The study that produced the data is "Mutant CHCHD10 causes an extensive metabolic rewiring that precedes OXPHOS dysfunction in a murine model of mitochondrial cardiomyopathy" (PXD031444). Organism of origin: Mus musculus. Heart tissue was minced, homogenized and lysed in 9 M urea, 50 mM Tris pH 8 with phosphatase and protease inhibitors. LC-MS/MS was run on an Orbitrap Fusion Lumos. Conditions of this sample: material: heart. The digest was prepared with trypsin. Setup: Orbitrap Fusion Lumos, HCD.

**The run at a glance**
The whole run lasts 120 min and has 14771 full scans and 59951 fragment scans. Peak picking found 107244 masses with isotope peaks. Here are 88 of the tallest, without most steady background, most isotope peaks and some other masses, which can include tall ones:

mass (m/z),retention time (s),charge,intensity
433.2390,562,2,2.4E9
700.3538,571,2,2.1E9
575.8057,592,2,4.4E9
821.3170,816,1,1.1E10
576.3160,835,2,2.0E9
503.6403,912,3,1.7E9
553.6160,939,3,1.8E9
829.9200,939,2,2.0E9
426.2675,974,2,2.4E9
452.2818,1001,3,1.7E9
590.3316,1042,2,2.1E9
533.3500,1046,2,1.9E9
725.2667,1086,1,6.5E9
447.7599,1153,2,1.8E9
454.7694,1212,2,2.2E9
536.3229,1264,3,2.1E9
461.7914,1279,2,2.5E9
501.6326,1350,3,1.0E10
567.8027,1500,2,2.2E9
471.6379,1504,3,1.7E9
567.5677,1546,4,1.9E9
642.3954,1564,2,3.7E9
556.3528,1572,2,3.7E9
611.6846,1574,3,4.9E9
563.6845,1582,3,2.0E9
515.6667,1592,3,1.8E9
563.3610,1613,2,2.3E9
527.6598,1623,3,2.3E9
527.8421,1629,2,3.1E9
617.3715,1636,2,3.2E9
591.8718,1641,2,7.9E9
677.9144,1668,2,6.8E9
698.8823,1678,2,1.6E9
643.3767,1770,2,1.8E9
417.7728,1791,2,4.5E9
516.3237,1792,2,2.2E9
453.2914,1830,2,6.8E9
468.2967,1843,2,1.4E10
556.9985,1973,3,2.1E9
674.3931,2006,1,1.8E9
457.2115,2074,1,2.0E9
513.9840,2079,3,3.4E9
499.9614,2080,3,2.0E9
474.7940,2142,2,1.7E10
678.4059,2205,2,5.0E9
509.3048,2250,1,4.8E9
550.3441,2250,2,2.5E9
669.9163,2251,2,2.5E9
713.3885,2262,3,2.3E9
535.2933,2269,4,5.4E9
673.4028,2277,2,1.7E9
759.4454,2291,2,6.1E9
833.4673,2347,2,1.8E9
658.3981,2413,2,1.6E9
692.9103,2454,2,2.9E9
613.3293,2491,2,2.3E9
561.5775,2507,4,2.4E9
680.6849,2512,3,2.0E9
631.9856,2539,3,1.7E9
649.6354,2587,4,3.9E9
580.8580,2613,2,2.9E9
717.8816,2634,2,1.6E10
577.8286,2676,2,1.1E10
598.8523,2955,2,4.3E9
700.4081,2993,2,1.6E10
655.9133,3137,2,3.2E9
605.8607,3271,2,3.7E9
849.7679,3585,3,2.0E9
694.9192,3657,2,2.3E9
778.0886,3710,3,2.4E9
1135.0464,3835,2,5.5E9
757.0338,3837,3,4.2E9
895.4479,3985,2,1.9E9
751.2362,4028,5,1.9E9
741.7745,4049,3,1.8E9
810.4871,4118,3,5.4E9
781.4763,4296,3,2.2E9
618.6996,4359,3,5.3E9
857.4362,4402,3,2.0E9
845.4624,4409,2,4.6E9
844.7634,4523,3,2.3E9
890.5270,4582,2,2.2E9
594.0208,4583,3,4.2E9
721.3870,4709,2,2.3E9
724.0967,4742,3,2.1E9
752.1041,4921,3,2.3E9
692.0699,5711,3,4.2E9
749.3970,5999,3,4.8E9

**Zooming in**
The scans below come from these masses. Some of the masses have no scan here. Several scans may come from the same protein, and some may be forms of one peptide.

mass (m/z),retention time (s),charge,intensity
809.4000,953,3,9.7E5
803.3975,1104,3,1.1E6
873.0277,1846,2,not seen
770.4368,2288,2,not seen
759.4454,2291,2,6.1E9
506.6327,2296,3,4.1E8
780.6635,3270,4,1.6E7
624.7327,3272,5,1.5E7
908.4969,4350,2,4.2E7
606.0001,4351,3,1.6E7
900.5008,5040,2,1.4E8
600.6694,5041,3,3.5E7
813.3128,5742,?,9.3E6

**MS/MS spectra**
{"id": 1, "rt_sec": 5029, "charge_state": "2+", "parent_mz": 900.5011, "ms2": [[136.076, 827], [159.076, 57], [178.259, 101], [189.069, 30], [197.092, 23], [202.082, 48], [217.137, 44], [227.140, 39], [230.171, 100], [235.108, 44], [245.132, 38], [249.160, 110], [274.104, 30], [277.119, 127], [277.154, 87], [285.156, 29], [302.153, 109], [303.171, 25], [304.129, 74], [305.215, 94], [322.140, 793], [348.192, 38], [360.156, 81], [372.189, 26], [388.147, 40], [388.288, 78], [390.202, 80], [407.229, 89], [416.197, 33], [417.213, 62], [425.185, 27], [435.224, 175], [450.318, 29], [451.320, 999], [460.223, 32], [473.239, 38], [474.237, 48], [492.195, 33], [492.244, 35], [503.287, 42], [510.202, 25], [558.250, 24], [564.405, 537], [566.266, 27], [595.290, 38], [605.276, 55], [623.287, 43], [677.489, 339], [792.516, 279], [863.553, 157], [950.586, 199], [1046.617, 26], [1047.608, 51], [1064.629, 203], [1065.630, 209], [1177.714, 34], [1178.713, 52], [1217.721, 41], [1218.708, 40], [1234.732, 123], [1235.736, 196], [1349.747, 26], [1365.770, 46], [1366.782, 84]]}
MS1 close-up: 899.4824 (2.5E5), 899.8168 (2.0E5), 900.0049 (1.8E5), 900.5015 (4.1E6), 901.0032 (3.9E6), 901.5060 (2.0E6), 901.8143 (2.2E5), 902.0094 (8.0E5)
Top hit: SAYLMGLNSADLLK[TMTpro] - confident
Source protein: Myosin-6 (Myh6, Q02566) (or a close relative)
Explained peaks:
- imm. Y, 136.076
- b2+, 159.076
- int MG, 189.069
- int NS, 202.082
- int LM-CO, 217.137
- int AY, 235.108
- int LM, 245.132
- int YL-CO, 249.160
- int SAD, 274.104
- int YL, 277.154
- int GLN, 285.156
- int LMG, 302.153
- b3-H2O+, 304.129
- tag ion, 305.215
- b3+, 322.140
- int AYL, 348.192
- int GLNS, 372.189
- int NSAD, 388.147
- a4+, 407.229
- int MGLN, 416.197
- b4-H2O+, 417.213
- b4+, 435.224
- y1+, 451.320
- y2+, 564.405
- b5+, 566.266
- a6+, 595.290
- b6-H2O+, 605.276
- b6+, 623.287
- y3+, 677.489
- y4+, 792.516
- y5+, 863.553
- y6+, 950.586
- y7-H2O+, 1046.617
- y7-NH3+, 1047.608
- y7+, 1064.629
- y7+ isotope, 1065.630
- y8+, 1177.714
- y9+, 1234.732
- y10+, 1365.770

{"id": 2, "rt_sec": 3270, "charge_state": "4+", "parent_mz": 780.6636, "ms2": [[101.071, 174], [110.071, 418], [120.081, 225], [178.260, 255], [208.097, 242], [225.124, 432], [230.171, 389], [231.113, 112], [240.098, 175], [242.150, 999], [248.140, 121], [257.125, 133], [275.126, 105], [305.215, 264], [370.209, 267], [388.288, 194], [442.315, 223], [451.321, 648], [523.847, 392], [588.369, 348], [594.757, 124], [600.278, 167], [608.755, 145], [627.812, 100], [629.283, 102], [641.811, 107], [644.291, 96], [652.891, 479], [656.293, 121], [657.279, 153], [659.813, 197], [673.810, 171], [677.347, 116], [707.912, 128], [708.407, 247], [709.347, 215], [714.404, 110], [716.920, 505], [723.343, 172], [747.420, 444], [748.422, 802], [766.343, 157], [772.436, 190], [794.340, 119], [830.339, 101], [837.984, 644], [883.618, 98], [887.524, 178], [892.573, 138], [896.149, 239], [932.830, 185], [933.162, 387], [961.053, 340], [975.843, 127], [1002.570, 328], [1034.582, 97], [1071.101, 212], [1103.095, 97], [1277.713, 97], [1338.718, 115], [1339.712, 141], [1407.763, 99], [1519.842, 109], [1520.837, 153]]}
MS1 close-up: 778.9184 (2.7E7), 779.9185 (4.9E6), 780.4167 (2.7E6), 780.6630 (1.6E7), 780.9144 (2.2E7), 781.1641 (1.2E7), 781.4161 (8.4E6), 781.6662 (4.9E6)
Top hit: LQQFFNHHM[Oxidation]FVLEQEEYK[TMTpro]K[TMTpro] - fairly confident; or LQQFFNHH[Oxidation]MFVLEQEEYK[TMTpro]K[TMTpro] - doubtful
Source protein: Myosin-6 (Myh6, Q02566) (or a close relative)
Explained peaks (first sequence):
- imm. Q, 101.071
- imm. H, 110.071
- imm. F, 120.081
- b2-NH3+, 225.124
- b2+, 242.150
- int QQ, 257.125
- int HH, 275.126
- tag ion, 305.215
- b3+, 370.209
- y2++, 442.315
- y1+, 451.321
- y3++, 523.847
- y4++, 588.369
- b9++, 600.278
- y5++, 652.891
- b10++, 673.810
- y6-H2O++, 707.912
- y6-NH3++, 708.407
- y6++, 716.920
- b11++, 723.343
- y7-H2O++, 772.436
- y8++, 837.984
- y2+, 883.618
- y9++, 887.524
- y10++, 961.053
- y12-CH4SO++, 1071.101
- y12++, 1103.095

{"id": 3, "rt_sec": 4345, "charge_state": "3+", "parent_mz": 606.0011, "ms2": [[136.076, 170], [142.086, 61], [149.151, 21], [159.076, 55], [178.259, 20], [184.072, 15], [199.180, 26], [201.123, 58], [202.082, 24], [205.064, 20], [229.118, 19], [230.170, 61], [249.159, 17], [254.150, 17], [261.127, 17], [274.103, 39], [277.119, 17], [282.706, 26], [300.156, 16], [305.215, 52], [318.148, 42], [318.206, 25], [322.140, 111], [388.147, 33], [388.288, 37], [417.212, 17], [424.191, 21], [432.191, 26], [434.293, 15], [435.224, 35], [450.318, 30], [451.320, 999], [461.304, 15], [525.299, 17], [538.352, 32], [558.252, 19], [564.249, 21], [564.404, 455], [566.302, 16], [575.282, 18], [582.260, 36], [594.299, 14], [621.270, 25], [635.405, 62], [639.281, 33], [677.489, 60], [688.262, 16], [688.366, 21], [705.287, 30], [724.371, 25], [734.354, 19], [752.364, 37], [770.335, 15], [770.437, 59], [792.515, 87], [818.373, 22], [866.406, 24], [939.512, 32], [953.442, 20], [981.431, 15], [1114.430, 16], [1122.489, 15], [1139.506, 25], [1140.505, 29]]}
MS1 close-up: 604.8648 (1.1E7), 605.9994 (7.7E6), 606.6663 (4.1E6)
Relative to scan 1, the neutral mass is about 15.99 Da heavier. The peaks in common include that scan's b2+, b3+, b4+, y1+, y2+, y3+ and y4+. Moved by the same mass: scan 1's b5+ to 582.260, b6+ to 639.281.
Top hit: SAYLM[Oxidation]GLNSADLLK[TMTpro] - confident
Source protein: Myosin-6 (Myh6, Q02566) (or a close relative)
Explained peaks:
- imm. Y, 136.076
- b2+, 159.076
- int NS-H2O, 184.072
- int DL-CO, 201.123
- int NS, 202.082
- int M[Oxidation]G, 205.064
- int DL, 229.118
- int LM[Oxidation], 261.127
- int SAD, 274.103
- y2++, 282.706
- int ADL, 300.156
- tag ion, 305.215
- int LM[Oxidation]G, 318.148
- b3+, 322.140
- int NSAD, 388.147
- b4-H2O+, 417.212
- int YLM[Oxidation], 424.191
- int M[Oxidation]GLN, 432.191
- y1-NH3+, 434.293
- b4+, 435.224
- y1+, 451.320
- b5-H2O+, 564.249
- y2+, 564.404
- b6-CH4SO+, 575.282
- b5+, 582.260
- b6-H2O+, 621.270
- b6+, 639.281
- y3+, 677.489
- b7-CH4SO+, 688.366
- a7+, 724.371
- b7-H2O+, 734.354
- b7+, 752.364
- y4+, 792.515
- b8+, 866.406
- b9+, 953.442
- b11+, 1139.506
- b11+ isotope, 1140.505

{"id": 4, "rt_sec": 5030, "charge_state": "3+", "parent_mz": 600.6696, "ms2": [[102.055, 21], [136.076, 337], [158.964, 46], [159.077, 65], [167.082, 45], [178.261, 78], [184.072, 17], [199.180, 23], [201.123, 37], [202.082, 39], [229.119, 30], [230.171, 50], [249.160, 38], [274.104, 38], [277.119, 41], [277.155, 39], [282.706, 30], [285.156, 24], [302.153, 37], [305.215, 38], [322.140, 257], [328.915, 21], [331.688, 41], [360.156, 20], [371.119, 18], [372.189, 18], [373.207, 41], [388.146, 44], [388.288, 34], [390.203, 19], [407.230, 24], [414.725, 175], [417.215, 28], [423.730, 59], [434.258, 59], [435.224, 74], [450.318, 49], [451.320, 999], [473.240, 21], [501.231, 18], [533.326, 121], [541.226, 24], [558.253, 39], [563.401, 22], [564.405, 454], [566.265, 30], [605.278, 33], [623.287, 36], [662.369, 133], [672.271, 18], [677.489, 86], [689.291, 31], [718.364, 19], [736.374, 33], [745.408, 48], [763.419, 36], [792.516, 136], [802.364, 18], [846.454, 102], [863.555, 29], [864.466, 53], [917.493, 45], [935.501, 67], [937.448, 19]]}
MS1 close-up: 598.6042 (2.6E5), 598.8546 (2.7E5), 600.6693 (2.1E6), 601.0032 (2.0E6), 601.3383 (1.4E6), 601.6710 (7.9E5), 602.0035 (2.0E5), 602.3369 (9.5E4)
The same neutral mass as scan 1, in a different charge state and at about the same time. Shared peaks include scan 1's b4+, b5+, b6+, y1+, y2+, y3+, y4+ and y5+.
Top hit: SAYLMGLNSADLLK[TMTpro] - confident
Source protein: Myosin-6 (Myh6, Q02566) (or a close relative)
Explained peaks:
- imm. Y, 136.076
- b2+, 159.077
- int NS-H2O, 184.072
- int DL-CO, 201.123
- int NS, 202.082
- int DL, 229.119
- int YL-CO, 249.160
- int SAD, 274.104
- int YL, 277.155
- y2++, 282.706
- int GLN, 285.156
- int LMG, 302.153
- tag ion, 305.215
- b3+, 322.140
- int GLNS, 372.189
- int NSAD, 388.146
- a4+, 407.230
- b4-H2O+, 417.215
- b4+, 435.224
- y1+, 451.320
- y2+, 564.405
- b5+, 566.265
- b6-H2O+, 605.278
- b6+, 623.287
- y3+, 677.489
- b7-H2O+, 718.364
- b7+, 736.374
- y4+, 792.516
- y5+, 863.555
- b9+, 937.448

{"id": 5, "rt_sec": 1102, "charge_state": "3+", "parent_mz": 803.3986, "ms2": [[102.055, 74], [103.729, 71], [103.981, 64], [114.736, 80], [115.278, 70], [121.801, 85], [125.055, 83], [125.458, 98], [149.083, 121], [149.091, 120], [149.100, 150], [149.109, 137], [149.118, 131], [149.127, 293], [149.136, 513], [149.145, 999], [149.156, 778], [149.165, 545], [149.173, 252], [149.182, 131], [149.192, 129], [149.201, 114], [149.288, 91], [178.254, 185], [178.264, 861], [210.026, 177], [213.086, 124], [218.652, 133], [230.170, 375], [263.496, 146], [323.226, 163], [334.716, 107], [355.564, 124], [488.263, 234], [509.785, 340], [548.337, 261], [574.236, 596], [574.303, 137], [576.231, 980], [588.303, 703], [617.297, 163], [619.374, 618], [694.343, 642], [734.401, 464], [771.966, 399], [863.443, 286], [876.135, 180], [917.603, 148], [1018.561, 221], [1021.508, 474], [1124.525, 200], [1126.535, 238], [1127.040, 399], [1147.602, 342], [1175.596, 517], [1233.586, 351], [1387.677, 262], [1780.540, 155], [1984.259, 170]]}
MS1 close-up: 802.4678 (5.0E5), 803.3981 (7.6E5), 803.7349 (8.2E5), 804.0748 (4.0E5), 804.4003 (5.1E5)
Top hit: [TMTpro]-QREEQAEPDGTEDAD[Dehydrated]K[TMTpro] - tentative
Source protein: Myosin-6 (Myh6, Q02566), if the peptide is right
Explained peaks:
- imm. E, 102.055
- b5++, 488.263
- y2+, 548.337
- b7++, 588.303
- y9++, 617.297
- y3+, 619.374
- b9++, 694.343
- y4+, 734.401
- y5+, 863.443
- y7+, 1021.508
- a7+, 1147.602
- b7+, 1175.596
- y9+, 1233.586
- b9+, 1387.677

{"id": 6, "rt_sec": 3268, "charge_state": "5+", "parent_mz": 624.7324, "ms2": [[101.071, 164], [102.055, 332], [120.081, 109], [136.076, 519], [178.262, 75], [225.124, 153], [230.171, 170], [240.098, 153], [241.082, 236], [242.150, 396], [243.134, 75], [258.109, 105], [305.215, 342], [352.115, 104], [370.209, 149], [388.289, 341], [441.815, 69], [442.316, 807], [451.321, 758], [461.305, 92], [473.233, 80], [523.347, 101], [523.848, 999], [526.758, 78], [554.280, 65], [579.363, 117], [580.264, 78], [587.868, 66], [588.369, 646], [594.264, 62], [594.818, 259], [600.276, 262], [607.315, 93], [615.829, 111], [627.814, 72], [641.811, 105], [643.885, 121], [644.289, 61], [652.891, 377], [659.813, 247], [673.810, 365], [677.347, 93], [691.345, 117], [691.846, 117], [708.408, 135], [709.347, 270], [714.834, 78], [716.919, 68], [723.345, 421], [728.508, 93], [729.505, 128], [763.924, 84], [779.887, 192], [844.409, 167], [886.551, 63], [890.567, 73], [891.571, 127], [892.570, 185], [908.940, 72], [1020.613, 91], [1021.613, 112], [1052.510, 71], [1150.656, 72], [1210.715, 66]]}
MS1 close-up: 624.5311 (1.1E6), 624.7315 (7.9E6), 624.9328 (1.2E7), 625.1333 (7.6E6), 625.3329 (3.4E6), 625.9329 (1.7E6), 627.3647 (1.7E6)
The same neutral mass as scan 2, at another charge and at about the same time. Shared peaks include that scan's b10++, b11++, y1+, y2++, y3++, y4++, y5++ and y6++.
Top hit: LQQFFNHHM[Oxidation]FVLEQEEYK[TMTpro]K[TMTpro] - confident
Source protein: Myosin-6 (Myh6, Q02566) (or a close relative)
Explained peaks:
- imm. Q, 101.071
- imm. E, 102.055
- imm. F, 120.081
- imm. Y, 136.076
- b2-NH3+, 225.124
- int EQ-H2O, 240.098
- b2+, 242.150
- int LE, 243.134
- int EQ, 258.109
- tag ion, 305.215
- b3+, 370.209
- y2++, 442.316
- y1+, 451.321
- y3++, 523.848
- b8++, 526.758
- y4-H2O++, 579.363
- y4++, 588.369
- b9++, 600.276
- y5-H2O++, 643.885
- y5++, 652.891
- b10++, 673.810
- y6-NH3++, 708.408
- b11-NH3++, 714.834
- y6++, 716.919
- b11++, 723.345
- b12++, 779.887
- b13++, 844.409
- b8+, 1052.510

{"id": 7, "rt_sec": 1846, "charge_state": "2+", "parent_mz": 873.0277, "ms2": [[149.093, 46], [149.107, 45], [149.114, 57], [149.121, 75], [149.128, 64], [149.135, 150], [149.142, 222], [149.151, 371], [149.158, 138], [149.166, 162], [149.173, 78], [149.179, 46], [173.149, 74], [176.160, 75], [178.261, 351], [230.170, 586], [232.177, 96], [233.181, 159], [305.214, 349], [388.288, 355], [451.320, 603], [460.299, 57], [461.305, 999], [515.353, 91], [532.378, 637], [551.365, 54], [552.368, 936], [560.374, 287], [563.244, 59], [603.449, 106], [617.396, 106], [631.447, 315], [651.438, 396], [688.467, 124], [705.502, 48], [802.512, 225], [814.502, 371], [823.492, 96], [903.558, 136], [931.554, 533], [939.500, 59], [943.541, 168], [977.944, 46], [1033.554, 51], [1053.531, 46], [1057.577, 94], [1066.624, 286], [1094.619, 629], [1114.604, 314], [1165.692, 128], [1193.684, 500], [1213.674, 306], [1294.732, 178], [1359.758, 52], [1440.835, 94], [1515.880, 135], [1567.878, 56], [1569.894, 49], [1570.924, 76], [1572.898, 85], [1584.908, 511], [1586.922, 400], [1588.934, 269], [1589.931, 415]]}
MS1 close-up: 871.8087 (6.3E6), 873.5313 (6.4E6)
Top hit: VK[TMTpro]VGNEYVTK[TMTpro] - confident
Source protein: Myosin-6 (Myh6, Q02566) (or a close relative)
Explained peaks:
- tag ion, 305.214
- y1+, 451.320
- b2-NH3+, 515.353
- b2+, 532.378
- y2+, 552.368
- a3+, 603.449
- b3+, 631.447
- y3+, 651.438
- b4+, 688.467
- b5+, 802.512
- y4+, 814.502
- y9++, 823.492
- a6+, 903.558
- b6+, 931.554
- y5+, 943.541
- y6+, 1057.577
- a7+, 1066.624
- b7+, 1094.619
- y7+, 1114.604
- a8+, 1165.692
- b8+, 1193.684
- y8+, 1213.674
- b9+, 1294.732

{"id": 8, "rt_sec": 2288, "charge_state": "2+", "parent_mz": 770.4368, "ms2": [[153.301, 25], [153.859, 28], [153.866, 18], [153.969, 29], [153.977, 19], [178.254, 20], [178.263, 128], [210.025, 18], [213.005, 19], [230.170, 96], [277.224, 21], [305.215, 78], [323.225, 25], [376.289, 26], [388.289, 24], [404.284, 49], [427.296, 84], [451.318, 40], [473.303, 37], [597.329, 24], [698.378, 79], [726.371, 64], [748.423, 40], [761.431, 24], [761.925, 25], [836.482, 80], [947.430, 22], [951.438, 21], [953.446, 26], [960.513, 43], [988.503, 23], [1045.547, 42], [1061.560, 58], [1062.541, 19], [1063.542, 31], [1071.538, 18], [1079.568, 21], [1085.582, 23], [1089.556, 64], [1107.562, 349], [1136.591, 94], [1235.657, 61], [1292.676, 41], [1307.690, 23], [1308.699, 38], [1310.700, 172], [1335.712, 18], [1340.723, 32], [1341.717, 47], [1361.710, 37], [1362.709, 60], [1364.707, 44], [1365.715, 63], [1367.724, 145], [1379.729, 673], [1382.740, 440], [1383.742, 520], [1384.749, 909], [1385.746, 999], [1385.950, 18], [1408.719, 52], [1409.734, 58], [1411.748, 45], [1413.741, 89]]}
Top hit: [TMTpro]-VGNEYVTK[TMTpro] and a sodium ion in place of a proton (+21.982 Da), position not fixed by the fragments - tentative
Source protein: Myosin-6 (Myh6, Q02566) (or a close relative), if the peptide is right
Explained peaks:
- tag ion, 305.215
- a1+, 376.289
- b1+, 404.284
- y1+, 451.318
- a4+, 698.378
- b4+, 726.371
- parent-H2O++, 761.431
- parent-NH3++, 761.925
- a6+, 960.513
- b6+, 988.503
- y6-H2O+, 1061.560
- y6-NH3+, 1062.541
- b7-H2O+, 1071.538
- y6+, 1079.568
- b7+, 1089.556
- y7+, 1136.591

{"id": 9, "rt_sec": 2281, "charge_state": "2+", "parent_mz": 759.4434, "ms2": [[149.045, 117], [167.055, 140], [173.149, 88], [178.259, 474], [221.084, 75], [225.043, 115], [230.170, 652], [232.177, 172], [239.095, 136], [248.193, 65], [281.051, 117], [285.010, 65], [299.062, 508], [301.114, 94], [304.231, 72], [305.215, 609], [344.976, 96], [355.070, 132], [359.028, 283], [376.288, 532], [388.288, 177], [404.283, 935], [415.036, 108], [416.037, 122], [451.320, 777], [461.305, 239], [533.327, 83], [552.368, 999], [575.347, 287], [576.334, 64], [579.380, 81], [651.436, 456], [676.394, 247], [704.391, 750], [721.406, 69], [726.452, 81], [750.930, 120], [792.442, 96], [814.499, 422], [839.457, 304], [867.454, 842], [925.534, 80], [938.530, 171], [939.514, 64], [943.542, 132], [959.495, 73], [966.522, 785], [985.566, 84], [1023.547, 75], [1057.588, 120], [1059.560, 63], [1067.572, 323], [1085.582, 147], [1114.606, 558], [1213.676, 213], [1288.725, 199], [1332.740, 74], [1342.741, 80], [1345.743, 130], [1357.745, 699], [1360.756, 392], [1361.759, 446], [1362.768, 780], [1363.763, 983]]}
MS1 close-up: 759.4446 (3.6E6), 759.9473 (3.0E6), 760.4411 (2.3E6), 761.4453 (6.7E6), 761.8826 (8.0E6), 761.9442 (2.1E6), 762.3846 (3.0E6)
Compared with scan 7, the neutral mass is about 227.17 Da lighter. Shared peaks include that scan's y1+, y2+, y3+, y4+, y5+, y6+ and y7+. Moved by the same mass: that scan's b3+ to 404.283 (b1+ here), b4+ to 461.305 (b2+ here), b5+ to 575.347 (b3+ here), b6+ to 704.391 (b4+ here), b7+ to 867.454 (b5+ here).
Top hit: [TMTpro]-VGNEYVTK[TMTpro] - confident
Source protein: Myosin-6 (Myh6, Q02566) (or a close relative)
Explained peaks:
- int GNE, 301.114
- tag ion, 305.215
- a1+, 376.288
- b1+, 404.283
- y1+, 451.320
- b2+, 461.305
- y2+, 552.368
- b3+, 575.347
- y3+, 651.436
- a4+, 676.394
- b4+, 704.391
- parent-NH3++, 750.930
- y4+, 814.499
- a5+, 839.457
- b5+, 867.454
- y5-H2O+, 925.534
- a6+, 938.530
- y5+, 943.542
- b6+, 966.522
- y6+, 1057.588
- b7+, 1067.572
- y7+, 1114.606

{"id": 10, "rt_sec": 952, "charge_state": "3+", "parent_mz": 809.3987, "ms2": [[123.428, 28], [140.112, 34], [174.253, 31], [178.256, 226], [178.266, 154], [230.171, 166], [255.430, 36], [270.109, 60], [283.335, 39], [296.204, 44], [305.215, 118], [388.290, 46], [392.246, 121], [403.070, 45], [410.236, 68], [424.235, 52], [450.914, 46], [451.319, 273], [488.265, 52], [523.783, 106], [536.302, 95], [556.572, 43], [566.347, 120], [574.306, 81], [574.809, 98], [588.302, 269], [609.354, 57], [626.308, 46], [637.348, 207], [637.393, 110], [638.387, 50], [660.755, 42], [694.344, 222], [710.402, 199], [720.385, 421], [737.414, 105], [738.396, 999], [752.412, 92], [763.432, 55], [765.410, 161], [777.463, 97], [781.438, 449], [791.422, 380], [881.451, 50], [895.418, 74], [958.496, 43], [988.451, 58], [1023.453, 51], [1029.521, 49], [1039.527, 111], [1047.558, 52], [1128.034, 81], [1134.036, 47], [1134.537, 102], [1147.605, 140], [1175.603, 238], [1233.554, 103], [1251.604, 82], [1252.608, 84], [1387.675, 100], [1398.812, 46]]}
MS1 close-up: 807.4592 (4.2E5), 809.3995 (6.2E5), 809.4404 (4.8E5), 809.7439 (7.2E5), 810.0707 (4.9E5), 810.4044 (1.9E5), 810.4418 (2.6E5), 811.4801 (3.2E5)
Top hit: [TMTpro]-QREEQAEPDGTEDADK[TMTpro] - fairly confident
Source protein: Myosin-6 (Myh6, Q02566)
Explained peaks:
- int PDG, 270.109
- tag ion, 305.215
- b4++, 424.235
- y1+, 451.319
- b5++, 488.265
- b6++, 523.783
- y2+, 566.347
- b7++, 588.302
- y9++, 626.308
- y3+, 637.393
- b9++, 694.344
- y4+, 752.412
- y5+, 881.451
- b13++, 895.418
- b5-NH3+, 958.496
- b15++, 988.451
- b6-NH3+, 1029.521
- y7+, 1039.527
- a7+, 1147.605
- b7+, 1175.603
- y9+, 1251.604
- y9+ isotope, 1252.608
- b9+, 1387.675

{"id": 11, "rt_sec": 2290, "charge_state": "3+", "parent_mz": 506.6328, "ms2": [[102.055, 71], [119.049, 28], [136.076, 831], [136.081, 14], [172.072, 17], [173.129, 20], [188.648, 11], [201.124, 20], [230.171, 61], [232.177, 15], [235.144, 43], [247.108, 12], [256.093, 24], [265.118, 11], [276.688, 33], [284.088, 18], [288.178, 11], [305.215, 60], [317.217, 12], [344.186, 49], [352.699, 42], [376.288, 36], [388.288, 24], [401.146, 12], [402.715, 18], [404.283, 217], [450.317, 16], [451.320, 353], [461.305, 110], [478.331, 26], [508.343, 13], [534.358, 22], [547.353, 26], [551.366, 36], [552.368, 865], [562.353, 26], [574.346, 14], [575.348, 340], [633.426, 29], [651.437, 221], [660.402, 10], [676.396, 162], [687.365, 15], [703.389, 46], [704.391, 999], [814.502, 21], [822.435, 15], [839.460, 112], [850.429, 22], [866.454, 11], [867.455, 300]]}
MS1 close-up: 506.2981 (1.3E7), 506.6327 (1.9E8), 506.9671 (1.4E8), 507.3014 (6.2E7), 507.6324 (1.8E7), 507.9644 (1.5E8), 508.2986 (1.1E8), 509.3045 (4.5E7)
The same neutral mass as scan 9, in a different charge state and at about the same time. The peaks in common include scan 9's b2+, b3+, b4+, b5+, y1+, y2+, y3+ and y4+.
Top hit: [TMTpro]-VGNEYVTK[TMTpro] - confident
Source protein: Myosin-6 (Myh6, Q02566) (or a close relative)
Explained peaks:
- imm. E, 102.055
- imm. Y, 136.076
- int GN, 172.072
- int VT-CO, 173.129
- int VT, 201.124
- y2++, 276.688
- tag ion, 305.215
- y3-H2O++, 317.217
- a1+, 376.288
- b1+, 404.283
- y1+, 451.320
- b2+, 461.305
- y2-H2O+, 534.358
- a3+, 547.353
- y2+, 552.368
- b3+, 575.348
- y3-H2O+, 633.426
- y3+, 651.437
- a4+, 676.396
- b4-NH3+, 687.365
- b4+, 704.391
- y4+, 814.502
- a5+, 839.460
- b5-NH3+, 850.429
- b5+, 867.455

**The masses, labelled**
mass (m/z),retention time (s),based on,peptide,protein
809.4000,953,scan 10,[TMTpro]-QREEQAEPDGTEDADK[TMTpro],Myh6
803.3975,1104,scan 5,[TMTpro]-QREEQAEPDGTEDAD[Dehydrated]K[TMTpro] (only a guess),"Myh6, if the peptide is right"
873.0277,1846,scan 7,VK[TMTpro]VGNEYVTK[TMTpro],Myh6 (or a close relative)
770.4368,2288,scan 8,"[TMTpro]-VGNEYVTK[TMTpro], carrying a sodium ion in place of a proton (+21.982 Da) at an undetermined site (only a guess)","Myh6 (or a close relative), if the peptide is right"
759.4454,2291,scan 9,[TMTpro]-VGNEYVTK[TMTpro],Myh6 (or a close relative)
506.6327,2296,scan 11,[TMTpro]-VGNEYVTK[TMTpro],Myh6 (or a close relative)
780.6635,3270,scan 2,LQQFFNHHM[Oxidation]FVLEQEEYK[TMTpro]K[TMTpro] (site uncertain),Myh6 (or a close relative)
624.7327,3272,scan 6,LQQFFNHHM[Oxidation]FVLEQEEYK[TMTpro]K[TMTpro],Myh6 (or a close relative)
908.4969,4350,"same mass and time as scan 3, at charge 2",SAYLM[Oxidation]GLNSADLLK[TMTpro],Myh6 (or a close relative)
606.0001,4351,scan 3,SAYLM[Oxidation]GLNSADLLK[TMTpro],Myh6 (or a close relative)
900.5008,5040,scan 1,SAYLMGLNSADLLK[TMTpro],Myh6 (or a close relative)
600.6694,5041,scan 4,SAYLMGLNSADLLK[TMTpro],Myh6 (or a close relative)
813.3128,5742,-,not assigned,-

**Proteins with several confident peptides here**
- Scans 1, 2, 3, 4, 6, 7, 9, 10 and 11: 5 peptides of Myosin-6 (Myh6, Q02566). These scans cover residues 369-398, 405-414 and 486-504 of its 1938 residues. 4 of the peptides could also come from a close relative. Scans 5 and 8 may belong here too.